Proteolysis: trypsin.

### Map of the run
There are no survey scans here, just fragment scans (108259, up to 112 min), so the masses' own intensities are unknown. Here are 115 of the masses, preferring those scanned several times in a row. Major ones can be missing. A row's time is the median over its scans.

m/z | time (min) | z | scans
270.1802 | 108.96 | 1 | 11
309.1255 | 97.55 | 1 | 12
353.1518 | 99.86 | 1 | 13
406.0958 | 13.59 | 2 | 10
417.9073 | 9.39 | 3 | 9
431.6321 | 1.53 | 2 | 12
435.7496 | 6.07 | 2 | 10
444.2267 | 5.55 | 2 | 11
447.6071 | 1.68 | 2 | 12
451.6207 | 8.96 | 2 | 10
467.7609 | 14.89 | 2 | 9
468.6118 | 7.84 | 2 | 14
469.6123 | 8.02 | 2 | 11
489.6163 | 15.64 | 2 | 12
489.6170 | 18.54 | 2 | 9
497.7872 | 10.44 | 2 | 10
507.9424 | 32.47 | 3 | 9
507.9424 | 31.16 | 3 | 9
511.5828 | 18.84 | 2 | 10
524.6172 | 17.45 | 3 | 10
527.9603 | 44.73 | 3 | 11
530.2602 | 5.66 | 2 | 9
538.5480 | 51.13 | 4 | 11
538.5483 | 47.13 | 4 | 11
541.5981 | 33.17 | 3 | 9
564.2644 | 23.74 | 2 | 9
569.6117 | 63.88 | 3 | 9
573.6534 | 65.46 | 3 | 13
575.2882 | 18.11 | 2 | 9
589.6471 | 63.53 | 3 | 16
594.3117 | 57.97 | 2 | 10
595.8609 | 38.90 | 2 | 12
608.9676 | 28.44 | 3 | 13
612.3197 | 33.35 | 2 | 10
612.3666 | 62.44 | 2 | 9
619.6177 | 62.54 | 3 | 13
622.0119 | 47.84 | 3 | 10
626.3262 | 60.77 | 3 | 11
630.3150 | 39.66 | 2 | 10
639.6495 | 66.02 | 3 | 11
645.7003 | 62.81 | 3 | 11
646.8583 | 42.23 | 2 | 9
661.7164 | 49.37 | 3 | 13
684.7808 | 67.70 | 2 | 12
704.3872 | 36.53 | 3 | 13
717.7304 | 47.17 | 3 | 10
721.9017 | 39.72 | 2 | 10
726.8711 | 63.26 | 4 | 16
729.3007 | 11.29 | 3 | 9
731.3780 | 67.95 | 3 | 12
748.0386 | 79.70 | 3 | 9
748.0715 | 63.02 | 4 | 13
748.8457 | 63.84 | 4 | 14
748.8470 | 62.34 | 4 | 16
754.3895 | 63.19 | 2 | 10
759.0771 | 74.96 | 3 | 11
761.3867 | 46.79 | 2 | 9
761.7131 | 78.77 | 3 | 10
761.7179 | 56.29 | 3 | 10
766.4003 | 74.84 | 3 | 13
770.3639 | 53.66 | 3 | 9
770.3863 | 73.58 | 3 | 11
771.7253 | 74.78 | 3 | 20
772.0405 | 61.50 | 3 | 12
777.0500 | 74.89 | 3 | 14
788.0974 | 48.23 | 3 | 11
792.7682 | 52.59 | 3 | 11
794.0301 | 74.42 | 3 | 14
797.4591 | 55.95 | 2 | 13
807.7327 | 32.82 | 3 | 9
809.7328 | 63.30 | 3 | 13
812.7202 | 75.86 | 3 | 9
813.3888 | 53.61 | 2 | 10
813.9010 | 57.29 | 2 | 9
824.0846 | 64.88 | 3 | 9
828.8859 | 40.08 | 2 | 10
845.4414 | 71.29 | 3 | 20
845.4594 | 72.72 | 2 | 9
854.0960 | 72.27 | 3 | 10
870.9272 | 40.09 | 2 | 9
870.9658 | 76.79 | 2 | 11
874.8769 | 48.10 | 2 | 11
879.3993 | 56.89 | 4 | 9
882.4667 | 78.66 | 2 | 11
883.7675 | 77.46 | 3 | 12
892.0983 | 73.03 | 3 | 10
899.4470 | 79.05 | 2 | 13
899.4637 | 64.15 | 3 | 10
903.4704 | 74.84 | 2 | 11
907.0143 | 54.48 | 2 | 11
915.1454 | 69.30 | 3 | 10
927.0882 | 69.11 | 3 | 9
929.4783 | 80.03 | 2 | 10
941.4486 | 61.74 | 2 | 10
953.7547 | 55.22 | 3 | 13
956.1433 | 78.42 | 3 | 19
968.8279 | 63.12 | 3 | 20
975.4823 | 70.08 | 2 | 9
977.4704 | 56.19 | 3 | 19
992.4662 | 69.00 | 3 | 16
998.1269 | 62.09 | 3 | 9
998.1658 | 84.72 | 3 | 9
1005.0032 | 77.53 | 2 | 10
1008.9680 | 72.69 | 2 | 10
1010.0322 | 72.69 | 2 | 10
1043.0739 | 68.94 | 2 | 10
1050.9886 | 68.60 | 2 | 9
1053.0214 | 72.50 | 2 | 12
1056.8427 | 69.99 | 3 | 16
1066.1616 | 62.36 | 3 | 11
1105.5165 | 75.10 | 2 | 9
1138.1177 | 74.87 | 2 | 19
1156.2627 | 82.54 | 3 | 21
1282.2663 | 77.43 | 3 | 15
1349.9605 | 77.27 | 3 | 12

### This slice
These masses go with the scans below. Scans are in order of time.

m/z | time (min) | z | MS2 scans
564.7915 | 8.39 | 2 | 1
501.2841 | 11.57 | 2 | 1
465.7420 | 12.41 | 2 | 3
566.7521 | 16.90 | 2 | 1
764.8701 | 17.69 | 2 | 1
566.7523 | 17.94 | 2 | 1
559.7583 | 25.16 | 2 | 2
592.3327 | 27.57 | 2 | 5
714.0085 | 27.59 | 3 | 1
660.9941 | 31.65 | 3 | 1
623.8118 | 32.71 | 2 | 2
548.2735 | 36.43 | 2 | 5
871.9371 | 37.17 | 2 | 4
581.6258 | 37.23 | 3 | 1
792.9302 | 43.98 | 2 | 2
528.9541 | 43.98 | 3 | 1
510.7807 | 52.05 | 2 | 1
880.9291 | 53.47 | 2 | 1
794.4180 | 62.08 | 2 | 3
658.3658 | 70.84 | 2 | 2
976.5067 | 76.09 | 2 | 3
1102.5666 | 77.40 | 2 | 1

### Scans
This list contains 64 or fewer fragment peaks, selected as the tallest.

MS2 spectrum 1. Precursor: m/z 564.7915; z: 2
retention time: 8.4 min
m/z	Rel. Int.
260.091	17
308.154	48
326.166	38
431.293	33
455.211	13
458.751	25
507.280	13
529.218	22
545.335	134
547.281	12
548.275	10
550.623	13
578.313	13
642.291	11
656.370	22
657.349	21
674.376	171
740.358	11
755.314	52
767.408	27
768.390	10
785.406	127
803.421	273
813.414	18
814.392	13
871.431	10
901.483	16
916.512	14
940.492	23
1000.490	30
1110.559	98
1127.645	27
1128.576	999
Putative IDs:
  [Gln->pyro-Glu]-QTIEENGVKK | 99%
Annotated peaks: 431.29 y4, 545.34 y5, 674.38 y6, 803.42 y7, 916.51 y8, 458.75 y8++, 326.17 b3, 455.21 b4, 755.31 b7, 656.37 y6-H2O, 657.35 y6-NH3, 785.41 y7-H2O, 308.15 b3-H2O, 1128.58 precursor

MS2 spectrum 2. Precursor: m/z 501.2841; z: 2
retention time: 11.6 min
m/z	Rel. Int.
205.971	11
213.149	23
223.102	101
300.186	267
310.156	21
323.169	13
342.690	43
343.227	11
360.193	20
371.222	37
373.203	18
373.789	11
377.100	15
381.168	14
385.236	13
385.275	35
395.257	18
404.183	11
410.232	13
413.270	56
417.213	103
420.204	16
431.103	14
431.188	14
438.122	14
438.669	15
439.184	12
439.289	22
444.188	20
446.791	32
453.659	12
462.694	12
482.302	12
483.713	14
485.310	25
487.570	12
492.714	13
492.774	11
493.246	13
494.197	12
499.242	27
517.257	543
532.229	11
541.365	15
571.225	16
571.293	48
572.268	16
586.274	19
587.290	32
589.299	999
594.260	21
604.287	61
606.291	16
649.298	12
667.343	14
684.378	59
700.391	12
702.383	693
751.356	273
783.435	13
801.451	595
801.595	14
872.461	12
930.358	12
Putative IDs:
  TVVIATGGAGR | 99%
Annotated peaks: 360.19 y4, 417.21 y5, 589.30 y7, 702.38 y8, 801.45 y9, 300.19 b3, 413.27 b4, 571.29 y7-H2O, 572.27 y7-NH3, 684.38 y8-H2O, 342.69 y8-H2O++, 783.44 y9-H2O, 395.26 b4-H2O, 385.28 a4, 492.77 precursor-NH3++, 385.24 internal VIAT

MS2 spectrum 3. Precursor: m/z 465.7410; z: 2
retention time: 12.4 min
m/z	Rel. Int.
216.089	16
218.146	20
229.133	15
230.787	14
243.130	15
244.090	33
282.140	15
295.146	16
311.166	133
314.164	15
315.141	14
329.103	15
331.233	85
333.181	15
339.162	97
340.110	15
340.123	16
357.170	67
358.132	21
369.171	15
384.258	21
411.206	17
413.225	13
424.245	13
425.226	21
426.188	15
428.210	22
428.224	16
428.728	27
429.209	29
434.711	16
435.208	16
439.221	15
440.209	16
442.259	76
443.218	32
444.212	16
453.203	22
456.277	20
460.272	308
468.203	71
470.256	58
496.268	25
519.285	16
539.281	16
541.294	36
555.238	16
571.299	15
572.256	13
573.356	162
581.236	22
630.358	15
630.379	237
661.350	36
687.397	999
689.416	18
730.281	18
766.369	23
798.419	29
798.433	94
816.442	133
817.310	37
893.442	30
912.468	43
Putative IDs:
  ENINEIAK | 95%
Annotated peaks: 218.15 y2, 331.23 y3, 460.27 y4, 687.40 y6, 244.09 b2, 357.17 b3, 442.26 y4-H2O, 339.16 b3-H2O, 453.20 b4-H2O, 766.37 b7-H2O, 243.13 internal EI, 428.21 internal NEIA, 470.26 internal INEI

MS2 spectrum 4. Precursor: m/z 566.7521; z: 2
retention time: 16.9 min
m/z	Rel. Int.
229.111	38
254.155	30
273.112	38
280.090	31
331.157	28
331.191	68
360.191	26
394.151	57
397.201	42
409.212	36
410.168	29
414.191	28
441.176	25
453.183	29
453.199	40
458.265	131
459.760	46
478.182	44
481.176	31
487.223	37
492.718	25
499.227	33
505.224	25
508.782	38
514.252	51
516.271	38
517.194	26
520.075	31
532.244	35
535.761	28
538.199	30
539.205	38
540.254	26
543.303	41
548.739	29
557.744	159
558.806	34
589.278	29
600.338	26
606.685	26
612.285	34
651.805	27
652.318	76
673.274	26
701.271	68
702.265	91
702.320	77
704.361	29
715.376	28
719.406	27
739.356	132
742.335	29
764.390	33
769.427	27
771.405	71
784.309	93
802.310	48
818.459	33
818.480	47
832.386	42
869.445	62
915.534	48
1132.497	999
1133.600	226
Putative IDs:
  C[Pyro-carbamidomethyl]IHSGYTPSK | 30%
  C[Pyro-carbamidomethyl]LHSGYTPSK | 30%
Annotated peaks (top candidate): 331.19 y3, 652.32 y6, 739.36 y7, 394.15 b3, 481.18 b4, 538.20 b5, 701.27 b6, 802.31 b7, 784.31 b7-H2O, 441.18 b8-H2O++, 453.18 a4, 673.27 a6, 557.74 precursor-H2O++, 1132.50 precursor

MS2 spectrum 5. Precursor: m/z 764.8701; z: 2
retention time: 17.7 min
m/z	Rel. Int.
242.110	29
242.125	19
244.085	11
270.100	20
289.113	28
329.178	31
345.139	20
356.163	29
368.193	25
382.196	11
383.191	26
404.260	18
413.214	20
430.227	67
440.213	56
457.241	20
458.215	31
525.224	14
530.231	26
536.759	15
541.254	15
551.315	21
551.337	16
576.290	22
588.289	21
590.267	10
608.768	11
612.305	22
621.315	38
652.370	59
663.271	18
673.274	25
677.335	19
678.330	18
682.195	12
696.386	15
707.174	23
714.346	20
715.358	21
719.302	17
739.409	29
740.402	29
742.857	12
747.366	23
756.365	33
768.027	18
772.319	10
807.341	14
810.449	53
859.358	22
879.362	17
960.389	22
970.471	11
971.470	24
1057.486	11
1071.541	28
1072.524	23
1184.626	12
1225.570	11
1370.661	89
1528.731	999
Putative IDs:
  TGEGLTC[Carbamidomethyl]ASTFTKR | 99%
Annotated peaks: 404.26 y3, 551.34 y4, 652.37 y5, 739.41 y6, 810.45 y7, 970.47 y8, 1071.54 y9, 1184.63 y10, 621.32 y11++, 1370.66 y12, 714.35 y13++, 345.14 b4, 719.30 b7, 612.31 y11-H2O++, 677.34 y12-NH3++, 440.21 b5-H2O, 541.25 b6-H2O, 772.32 b8-H2O, 859.36 b9-H2O, 756.37 precursor-NH3++, 1528.73 precursor

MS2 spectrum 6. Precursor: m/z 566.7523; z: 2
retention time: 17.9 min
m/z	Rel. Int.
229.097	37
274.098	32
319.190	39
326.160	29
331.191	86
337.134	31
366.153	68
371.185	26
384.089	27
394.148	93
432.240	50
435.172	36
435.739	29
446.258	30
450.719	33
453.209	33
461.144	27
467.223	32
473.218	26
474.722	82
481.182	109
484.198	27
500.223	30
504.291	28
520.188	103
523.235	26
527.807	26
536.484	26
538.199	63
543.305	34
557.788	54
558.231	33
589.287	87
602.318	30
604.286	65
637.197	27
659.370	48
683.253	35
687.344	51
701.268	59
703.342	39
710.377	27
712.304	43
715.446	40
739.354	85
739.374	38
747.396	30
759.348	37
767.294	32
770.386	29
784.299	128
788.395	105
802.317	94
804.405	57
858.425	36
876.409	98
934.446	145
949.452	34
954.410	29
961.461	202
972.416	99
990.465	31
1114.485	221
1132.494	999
Putative IDs:
  C[Pyro-carbamidomethyl]IHSGYTPSK | 35%
  C[Pyro-carbamidomethyl]LHSGYTPSK | 35%
Annotated peaks (top candidate): 331.19 y3, 432.24 y4, 739.35 y7, 876.41 y8, 394.15 b3, 481.18 b4, 538.20 b5, 701.27 b6, 802.32 b7, 520.19 b5-H2O, 683.25 b6-H2O, 784.30 b7-H2O, 229.10 a2, 366.15 a3, 558.23 precursor-NH3++, 1132.49 precursor

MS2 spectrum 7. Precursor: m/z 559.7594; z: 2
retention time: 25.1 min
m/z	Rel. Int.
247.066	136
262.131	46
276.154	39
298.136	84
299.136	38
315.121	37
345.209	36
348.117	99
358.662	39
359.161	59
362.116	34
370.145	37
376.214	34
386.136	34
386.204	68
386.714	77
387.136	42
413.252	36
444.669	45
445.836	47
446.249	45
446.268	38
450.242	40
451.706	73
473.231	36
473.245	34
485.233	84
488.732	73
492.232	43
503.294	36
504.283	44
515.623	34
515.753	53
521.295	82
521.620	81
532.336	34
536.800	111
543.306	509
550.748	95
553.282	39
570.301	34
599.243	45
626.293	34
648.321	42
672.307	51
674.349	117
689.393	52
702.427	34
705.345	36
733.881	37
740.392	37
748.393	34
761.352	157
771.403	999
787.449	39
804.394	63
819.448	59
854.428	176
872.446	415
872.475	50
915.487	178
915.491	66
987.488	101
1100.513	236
Putative IDs:
  MDTPMPEAVK | 99%
Annotated peaks: 446.27 y4, 543.31 y5, 674.35 y6, 771.40 y7, 386.20 y7++, 872.45 y8, 987.49 y9, 348.12 b3, 854.43 y8-H2O, 485.23 y9-H2O++, 550.75 precursor-H2O++, 298.14 internal PEA

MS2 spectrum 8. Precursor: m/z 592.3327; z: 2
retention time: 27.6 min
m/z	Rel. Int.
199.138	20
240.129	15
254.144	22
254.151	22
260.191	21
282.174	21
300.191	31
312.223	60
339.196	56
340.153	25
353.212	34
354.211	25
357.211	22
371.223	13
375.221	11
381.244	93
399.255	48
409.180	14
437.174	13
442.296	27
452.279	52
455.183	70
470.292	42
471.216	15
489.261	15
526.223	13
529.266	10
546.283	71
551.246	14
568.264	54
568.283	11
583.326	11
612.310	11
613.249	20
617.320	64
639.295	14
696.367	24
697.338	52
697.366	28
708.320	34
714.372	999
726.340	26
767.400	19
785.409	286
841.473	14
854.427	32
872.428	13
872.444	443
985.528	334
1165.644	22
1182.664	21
Putative IDs:
  VVISAPAGNDLK | 99%
Annotated peaks: 260.19 y2, 375.22 y3, 489.26 y4, 546.28 y5, 617.32 y6, 714.37 y7, 785.41 y8, 872.44 y9, 985.53 y10, 312.22 b3, 399.26 b4, 470.29 b5, 357.21 y3-H2O, 529.27 y5-NH3, 696.37 y7-H2O, 697.34 y7-NH3, 767.40 y8-H2O, 854.43 y9-H2O, 381.24 b4-H2O, 452.28 b5-H2O, 442.30 a5, 583.33 precursor-H2O++, 300.19 internal VIS, 371.22 internal VISA, 455.18 internal PAGND, 568.26 internal PAGNDL

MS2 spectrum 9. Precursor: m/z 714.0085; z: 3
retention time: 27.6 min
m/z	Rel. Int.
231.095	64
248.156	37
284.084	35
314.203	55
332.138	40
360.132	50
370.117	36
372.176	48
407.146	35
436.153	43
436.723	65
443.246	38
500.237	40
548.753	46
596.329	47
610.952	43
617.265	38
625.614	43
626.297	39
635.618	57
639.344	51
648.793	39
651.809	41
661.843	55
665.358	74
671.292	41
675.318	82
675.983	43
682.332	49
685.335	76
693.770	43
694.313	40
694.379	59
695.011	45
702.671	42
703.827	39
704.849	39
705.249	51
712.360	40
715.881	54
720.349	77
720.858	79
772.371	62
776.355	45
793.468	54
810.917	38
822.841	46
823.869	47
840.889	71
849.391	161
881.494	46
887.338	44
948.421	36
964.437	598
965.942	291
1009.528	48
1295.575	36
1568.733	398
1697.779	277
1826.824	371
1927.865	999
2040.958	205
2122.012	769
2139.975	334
Putative IDs:
  VLTEEEAETEESKGNFVTK | 99%
Annotated peaks: 248.16 y2, 665.36 y6, 1009.53 y9, 720.35 y13++, 1568.73 y14, 1697.78 y15, 849.39 y15++, 1826.82 y16, 1927.87 y17, 964.44 y17++, 2040.96 y18, 314.20 b3, 443.25 b4, 772.37 b7, 823.87 b15++, 776.36 y14-NH3++, 840.89 y15-NH3++, 231.10 internal TE

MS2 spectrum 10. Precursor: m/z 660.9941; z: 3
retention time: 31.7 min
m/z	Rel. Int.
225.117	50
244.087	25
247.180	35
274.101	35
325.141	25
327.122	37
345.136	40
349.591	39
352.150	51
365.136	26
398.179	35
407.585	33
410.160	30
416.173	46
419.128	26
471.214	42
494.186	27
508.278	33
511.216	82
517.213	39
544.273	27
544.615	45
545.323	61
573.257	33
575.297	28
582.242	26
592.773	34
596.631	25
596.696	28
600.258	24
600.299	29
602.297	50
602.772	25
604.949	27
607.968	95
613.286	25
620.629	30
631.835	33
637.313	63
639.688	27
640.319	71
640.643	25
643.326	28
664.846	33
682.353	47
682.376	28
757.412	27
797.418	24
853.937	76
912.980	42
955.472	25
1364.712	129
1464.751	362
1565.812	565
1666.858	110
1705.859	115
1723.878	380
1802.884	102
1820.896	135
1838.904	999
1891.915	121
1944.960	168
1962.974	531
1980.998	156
Putative IDs:
  AADGTTTTTFTRPDGIEVK | 99%
Annotated peaks: 545.32 y5, 757.41 y7, 631.84 y11++, 682.38 y12++, 1464.75 y13, 1565.81 y14, 1666.86 y15, 1723.88 y16, 575.30 y16+++, 1838.90 y17, 955.47 y18++, 416.17 b5, 643.33 y6-NH3, 1705.86 y16-H2O, 853.94 y16-NH3++, 1820.90 y17-H2O, 1891.92 y18-H2O, 600.26 b7-H2O, 274.10 internal DGT, 345.14 internal ADGT

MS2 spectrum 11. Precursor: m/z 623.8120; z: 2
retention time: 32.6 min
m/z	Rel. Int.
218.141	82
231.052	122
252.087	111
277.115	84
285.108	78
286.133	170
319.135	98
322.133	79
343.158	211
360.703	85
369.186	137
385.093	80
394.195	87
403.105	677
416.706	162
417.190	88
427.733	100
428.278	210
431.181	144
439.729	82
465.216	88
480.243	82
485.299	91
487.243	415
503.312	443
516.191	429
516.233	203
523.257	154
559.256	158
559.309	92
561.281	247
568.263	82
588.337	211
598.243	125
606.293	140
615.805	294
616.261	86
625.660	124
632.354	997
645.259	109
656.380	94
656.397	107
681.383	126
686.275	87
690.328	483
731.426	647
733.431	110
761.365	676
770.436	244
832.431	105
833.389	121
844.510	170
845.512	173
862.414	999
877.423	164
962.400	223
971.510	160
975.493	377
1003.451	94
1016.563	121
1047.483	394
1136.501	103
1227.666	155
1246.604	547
Putative IDs:
  DDGDLVEGTVVK | 85%
Annotated peaks: 503.31 y5, 632.35 y6, 731.43 y7, 844.51 y8, 1016.56 y10, 403.11 b4, 516.19 b5, 428.28 y4-H2O, 485.30 y5-H2O, 385.09 b4-H2O, 1246.60 precursor, 845.51 y8 13C

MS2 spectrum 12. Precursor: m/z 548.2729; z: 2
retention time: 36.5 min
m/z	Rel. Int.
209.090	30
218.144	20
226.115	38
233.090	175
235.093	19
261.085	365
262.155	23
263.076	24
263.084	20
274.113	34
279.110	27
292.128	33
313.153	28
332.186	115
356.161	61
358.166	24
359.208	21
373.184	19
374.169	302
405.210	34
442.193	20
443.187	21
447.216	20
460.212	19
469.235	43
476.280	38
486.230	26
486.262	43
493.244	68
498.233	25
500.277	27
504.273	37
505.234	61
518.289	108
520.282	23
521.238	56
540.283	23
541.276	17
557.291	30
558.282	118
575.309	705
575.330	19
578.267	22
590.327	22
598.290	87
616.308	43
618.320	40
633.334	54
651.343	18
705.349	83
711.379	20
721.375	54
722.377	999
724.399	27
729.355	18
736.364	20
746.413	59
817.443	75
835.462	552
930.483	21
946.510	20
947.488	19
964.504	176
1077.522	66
Putative IDs:
  MELFGSVNKA | 99%
Annotated peaks: 218.14 y2, 332.19 y3, 518.29 y5, 575.31 y6, 722.38 y7, 835.46 y8, 964.50 y9, 261.09 b2, 374.17 b3, 521.24 b4, 578.27 b5, 500.28 y5-H2O, 557.29 y6-H2O, 558.28 y6-NH3, 705.35 y7-NH3, 817.44 y8-H2O, 947.49 y9-NH3, 356.16 b3-H2O, 233.09 a2, 493.24 a4, 292.13 internal FGS, 358.17 internal GSVN, 405.21 internal LFGS

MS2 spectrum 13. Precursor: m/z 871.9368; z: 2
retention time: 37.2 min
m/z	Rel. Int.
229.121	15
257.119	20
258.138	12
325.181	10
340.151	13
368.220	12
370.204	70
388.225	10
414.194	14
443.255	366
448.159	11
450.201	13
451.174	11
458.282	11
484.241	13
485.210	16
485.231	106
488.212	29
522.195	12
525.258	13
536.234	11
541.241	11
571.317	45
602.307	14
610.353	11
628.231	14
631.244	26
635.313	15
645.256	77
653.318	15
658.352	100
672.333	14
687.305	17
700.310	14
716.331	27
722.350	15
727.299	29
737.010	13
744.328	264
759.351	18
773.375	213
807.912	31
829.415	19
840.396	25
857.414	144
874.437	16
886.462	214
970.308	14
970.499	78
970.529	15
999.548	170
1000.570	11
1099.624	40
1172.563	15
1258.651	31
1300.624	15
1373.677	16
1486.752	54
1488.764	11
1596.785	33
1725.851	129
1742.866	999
Putative IDs:
  AGQIDC[Carbamidomethyl]VIIDSQPAQK | 99%
Annotated peaks: 443.26 y4, 571.32 y5, 658.35 y6, 773.38 y7, 886.46 y8, 999.55 y9, 1258.65 y11, 1373.68 y12, 1486.75 y13, 807.91 y14++, 370.20 b4, 485.23 b5, 645.26 b6, 744.33 b7, 857.41 b8, 970.50 b9, 1172.56 b11, 1300.62 b12, 1596.79 b15, 628.23 b6-NH3, 727.30 b7-NH3, 840.40 b8-NH3, 829.42 a8, 1742.87 precursor, 414.19 internal GQID, 488.21 internal IDC[Carbamidomethyl]V

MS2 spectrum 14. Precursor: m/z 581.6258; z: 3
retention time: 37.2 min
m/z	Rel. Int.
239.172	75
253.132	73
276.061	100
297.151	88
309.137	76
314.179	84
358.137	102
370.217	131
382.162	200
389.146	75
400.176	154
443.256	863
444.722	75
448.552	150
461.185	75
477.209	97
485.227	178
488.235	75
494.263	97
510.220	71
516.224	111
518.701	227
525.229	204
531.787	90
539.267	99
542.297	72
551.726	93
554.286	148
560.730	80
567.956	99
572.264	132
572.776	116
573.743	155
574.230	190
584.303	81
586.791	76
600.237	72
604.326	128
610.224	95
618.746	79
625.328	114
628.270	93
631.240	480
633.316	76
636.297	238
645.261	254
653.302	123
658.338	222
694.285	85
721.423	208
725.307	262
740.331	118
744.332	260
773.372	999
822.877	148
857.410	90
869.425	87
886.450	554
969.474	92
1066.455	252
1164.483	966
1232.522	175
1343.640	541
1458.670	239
The same neutral mass as scan 13, at another charge and at about the same time. Shared peaks include scan 13's b5, b6, b7, b8, y4, y6, y7 and y8.
Putative IDs:
  AGQIDC[Carbamidomethyl]VIIDSQPAQK | 90%
Annotated peaks: 443.26 y4, 658.34 y6, 773.37 y7, 886.45 y8, 485.23 b5, 645.26 b6, 744.33 b7, 857.41 b8, 554.29 y5-NH3, 869.43 y8-NH3, 297.15 internal QPA, 389.15 internal IDC[Carbamidomethyl]

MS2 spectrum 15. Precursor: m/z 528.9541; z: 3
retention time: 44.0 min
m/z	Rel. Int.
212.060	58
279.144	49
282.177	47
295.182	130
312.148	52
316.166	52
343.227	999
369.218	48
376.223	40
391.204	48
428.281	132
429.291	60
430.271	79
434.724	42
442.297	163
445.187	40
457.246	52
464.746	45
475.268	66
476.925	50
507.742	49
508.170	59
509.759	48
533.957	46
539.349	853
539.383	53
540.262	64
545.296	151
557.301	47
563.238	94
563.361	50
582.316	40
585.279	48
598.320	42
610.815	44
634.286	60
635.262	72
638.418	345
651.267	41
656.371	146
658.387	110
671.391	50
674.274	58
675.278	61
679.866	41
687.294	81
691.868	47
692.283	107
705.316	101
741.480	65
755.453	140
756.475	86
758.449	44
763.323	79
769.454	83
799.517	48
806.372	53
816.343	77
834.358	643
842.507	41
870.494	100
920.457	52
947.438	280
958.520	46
Putative IDs:
  AAGKFDDEIVPVPVK | 99%
Annotated peaks: 343.23 y3, 442.30 y4, 539.35 y5, 638.42 y6, 475.27 b5, 705.32 b7, 834.36 b8, 947.44 b9, 457.25 b5-H2O, 687.29 b7-H2O, 816.34 b8-H2O

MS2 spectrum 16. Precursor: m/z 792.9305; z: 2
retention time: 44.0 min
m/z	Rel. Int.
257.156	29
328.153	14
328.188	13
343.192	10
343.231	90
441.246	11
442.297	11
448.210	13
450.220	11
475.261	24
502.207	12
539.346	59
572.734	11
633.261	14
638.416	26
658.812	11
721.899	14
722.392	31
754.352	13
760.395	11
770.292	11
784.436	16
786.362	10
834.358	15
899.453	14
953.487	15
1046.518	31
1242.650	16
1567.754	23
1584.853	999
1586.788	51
Same neutral mass as scan 15, at another charge and at about the same time. Shared peaks include scan 15's b5, b8, y3, y4, y5 and y6.
Putative IDs:
  AAGKFDDEIVPVPVK | 99%
Annotated peaks: 343.23 y3, 442.30 y4, 539.35 y5, 638.42 y6, 721.90 y13++, 328.19 b4, 475.26 b5, 834.36 b8, 1046.52 b10, 1242.65 b12, 1584.85 precursor

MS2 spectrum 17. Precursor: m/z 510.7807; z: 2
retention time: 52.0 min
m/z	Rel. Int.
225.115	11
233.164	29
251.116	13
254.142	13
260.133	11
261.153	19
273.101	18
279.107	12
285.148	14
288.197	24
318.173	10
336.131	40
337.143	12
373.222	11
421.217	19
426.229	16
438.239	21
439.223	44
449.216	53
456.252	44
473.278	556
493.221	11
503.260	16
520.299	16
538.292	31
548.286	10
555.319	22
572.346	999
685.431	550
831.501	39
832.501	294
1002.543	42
Putative IDs:
  GMFLVGQLR | 99%
Annotated peaks: 288.20 y2, 473.28 y4, 572.35 y5, 685.43 y6, 832.50 y7, 336.13 b3, 449.22 b4, 548.29 b5, 456.25 y4-NH3, 555.32 y5-NH3

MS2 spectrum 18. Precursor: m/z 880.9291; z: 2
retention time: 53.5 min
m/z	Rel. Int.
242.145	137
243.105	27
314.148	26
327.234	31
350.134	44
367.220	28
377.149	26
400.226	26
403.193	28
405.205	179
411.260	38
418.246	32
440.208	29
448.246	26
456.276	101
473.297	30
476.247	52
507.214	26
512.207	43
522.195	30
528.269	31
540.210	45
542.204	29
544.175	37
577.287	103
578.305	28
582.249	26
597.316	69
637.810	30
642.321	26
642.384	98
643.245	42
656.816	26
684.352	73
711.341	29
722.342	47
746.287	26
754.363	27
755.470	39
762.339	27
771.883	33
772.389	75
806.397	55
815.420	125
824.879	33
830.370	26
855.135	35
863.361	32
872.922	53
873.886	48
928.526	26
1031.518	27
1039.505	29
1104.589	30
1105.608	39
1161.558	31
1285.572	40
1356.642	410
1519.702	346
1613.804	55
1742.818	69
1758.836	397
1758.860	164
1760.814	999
Putative IDs:
  IQYPGYEGYITPTMK | 90%
Annotated peaks: 476.25 y4, 577.29 y5, 1039.51 y9, 1356.64 y12, 1519.70 y13, 242.15 b2, 405.21 b3, 722.34 b6, 1285.57 b11

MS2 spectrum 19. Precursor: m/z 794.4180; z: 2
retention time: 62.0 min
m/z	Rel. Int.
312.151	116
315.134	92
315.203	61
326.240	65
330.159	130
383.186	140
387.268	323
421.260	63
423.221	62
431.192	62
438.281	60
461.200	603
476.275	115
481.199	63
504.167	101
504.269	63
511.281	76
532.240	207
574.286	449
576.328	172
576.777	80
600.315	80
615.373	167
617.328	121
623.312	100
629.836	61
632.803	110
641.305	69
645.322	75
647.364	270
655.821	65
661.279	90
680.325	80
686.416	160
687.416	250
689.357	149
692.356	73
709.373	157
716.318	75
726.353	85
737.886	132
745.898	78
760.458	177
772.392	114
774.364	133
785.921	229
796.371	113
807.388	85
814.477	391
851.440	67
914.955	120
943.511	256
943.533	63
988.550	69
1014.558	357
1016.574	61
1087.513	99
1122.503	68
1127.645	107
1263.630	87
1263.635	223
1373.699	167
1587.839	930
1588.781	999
Putative IDs:
  ITDMLAQEADIIVR | 80%
  ITDMLAEQADIIVR | 20%
Annotated peaks (top candidate): 387.27 y3, 615.37 y5, 686.42 y6, 943.51 y8, 1014.56 y9, 1127.65 y10, 629.84 y11++, 1373.70 y12, 737.89 y13++, 330.16 b3, 461.20 b4, 574.29 b5, 645.32 b6, 312.15 b3-H2O, 617.33 a6, 785.92 precursor-NH3++, 1587.84 precursor, 326.24 internal IIV, 431.19 internal DMLA

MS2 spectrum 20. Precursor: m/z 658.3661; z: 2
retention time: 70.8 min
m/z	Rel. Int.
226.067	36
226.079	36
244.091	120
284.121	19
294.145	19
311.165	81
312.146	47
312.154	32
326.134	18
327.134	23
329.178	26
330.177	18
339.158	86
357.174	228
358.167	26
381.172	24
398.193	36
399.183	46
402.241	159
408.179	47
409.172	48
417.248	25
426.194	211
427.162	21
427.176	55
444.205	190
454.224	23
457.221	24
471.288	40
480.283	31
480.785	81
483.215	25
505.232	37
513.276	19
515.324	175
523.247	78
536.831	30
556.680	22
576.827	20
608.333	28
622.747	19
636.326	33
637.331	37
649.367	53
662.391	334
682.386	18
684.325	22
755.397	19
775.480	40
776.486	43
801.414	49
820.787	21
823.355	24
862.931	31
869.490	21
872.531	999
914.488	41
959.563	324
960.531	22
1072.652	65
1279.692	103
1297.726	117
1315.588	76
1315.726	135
Putative IDs:
  ENLSPLFIIGGR | 99%
Annotated peaks: 402.24 y4, 515.32 y5, 662.39 y6, 775.48 y7, 872.53 y8, 959.56 y9, 480.28 y9++, 1072.65 y10, 536.83 y10++, 244.09 b2, 357.17 b3, 444.21 b4, 801.41 b7, 914.49 b8, 471.29 y9-H2O++, 226.08 b2-H2O, 339.16 b3-H2O, 426.19 b4-H2O, 427.18 b4-NH3, 523.25 b5-H2O, 636.33 b6-H2O, 329.18 a3, 649.37 precursor-H2O++, 1315.73 precursor

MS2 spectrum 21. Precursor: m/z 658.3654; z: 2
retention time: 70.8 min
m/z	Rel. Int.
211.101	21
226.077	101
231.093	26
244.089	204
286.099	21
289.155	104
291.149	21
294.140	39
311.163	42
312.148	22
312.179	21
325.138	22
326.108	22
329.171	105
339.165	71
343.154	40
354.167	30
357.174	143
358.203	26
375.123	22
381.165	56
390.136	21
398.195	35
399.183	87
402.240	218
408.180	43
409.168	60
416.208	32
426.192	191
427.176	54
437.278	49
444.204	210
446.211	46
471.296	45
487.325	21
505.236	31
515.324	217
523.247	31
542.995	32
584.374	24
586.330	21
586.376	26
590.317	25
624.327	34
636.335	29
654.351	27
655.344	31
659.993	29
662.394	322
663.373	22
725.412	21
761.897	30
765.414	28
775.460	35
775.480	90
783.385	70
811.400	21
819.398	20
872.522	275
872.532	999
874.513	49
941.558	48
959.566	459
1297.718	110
The same precursor as scan 20 and at about the same time. Shared peaks include that scan's b3, b4, y4, y5, y6, y7, y8 and y9.
Putative IDs:
  ENLSPLFIIGGR | 99%
Annotated peaks: 289.16 y3, 402.24 y4, 515.32 y5, 662.39 y6, 775.48 y7, 872.53 y8, 959.57 y9, 244.09 b2, 357.17 b3, 444.20 b4, 654.35 b6, 941.56 y9-H2O, 226.08 b2-H2O, 339.17 b3-H2O, 426.19 b4-H2O, 427.18 b4-NH3, 523.25 b5-H2O, 636.34 b6-H2O, 783.39 b7-H2O, 416.21 a4, 471.30 internal PLFI, 487.33 internal LFII, 584.37 internal PLFII

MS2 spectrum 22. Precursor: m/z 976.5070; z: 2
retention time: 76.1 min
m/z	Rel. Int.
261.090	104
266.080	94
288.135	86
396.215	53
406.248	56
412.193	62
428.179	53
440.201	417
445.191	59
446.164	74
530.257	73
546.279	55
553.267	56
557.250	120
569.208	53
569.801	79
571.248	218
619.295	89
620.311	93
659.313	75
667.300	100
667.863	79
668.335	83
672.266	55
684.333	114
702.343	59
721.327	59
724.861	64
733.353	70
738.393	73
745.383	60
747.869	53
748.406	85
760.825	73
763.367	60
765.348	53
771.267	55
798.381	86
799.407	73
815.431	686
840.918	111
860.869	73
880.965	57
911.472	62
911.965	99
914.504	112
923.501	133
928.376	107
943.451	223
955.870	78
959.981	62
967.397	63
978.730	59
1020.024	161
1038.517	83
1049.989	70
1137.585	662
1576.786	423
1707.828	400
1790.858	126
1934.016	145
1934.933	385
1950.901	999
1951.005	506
Putative IDs:
  ELPNREAIDVPVNEMLI | 75%
Annotated peaks: 815.43 y7, 914.50 y8, 1038.52 b9, 1137.59 b10, 1576.79 b14, 1707.83 b15, 571.25 internal PVNEM, 684.33 internal PVNEML

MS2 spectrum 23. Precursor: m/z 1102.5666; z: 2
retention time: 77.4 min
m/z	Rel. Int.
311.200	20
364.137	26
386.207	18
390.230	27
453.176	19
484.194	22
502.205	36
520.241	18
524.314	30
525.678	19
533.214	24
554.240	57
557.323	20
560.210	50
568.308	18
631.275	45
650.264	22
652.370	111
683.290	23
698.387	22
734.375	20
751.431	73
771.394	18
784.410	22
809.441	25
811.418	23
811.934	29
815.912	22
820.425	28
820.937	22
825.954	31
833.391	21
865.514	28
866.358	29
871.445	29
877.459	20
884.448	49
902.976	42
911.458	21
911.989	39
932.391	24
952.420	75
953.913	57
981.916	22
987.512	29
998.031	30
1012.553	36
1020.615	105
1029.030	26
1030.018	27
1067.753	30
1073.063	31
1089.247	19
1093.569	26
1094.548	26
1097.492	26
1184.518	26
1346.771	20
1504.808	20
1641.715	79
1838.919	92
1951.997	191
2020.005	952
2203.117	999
Putative IDs:
  AIPQLEVIRPADAFETAEAY | 80%
Annotated peaks: 554.24 y5, 683.29 y6, 1184.52 y11, 2020.01 y18, 652.37 b6, 751.43 b7, 1020.62 b9, 825.95 b15++, 911.99 b17++, 1952.00 b18, 1504.81 b14-NH3, 902.98 b17-H2O++, 1093.57 precursor-H2O++, 631.28 internal PADAFE

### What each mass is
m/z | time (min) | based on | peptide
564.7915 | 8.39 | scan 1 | [Gln->pyro-Glu]-QTIEENGVKK
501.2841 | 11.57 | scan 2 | TVVIATGGAGR
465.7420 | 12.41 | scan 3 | ENINEIAK
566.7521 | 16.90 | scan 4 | C[Pyro-carbamidomethyl]IHSGYTPSK (only a guess)
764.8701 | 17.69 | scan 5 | TGEGLTC[Carbamidomethyl]ASTFTKR
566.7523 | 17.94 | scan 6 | C[Pyro-carbamidomethyl]IHSGYTPSK (only a guess)
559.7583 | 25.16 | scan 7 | MDTPMPEAVK
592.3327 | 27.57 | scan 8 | VVISAPAGNDLK
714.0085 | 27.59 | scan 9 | VLTEEEAETEESKGNFVTK
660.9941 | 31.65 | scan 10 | AADGTTTTTFTRPDGIEVK
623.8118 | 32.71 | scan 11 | DDGDLVEGTVVK
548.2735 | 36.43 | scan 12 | MELFGSVNKA
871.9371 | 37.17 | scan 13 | AGQIDC[Carbamidomethyl]VIIDSQPAQK
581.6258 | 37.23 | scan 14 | AGQIDC[Carbamidomethyl]VIIDSQPAQK
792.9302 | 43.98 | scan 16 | AAGKFDDEIVPVPVK
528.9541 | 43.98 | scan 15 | AAGKFDDEIVPVPVK
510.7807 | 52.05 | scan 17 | GMFLVGQLR
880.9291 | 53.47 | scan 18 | IQYPGYEGYITPTMK
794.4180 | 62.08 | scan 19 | ITDMLAQEADIIVR (uncertain)
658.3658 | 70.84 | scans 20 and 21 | ENLSPLFIIGGR
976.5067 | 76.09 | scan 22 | ELPNREAIDVPVNEMLI (uncertain)
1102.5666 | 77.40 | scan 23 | AIPQLEVIRPADAFETAEAY (uncertain)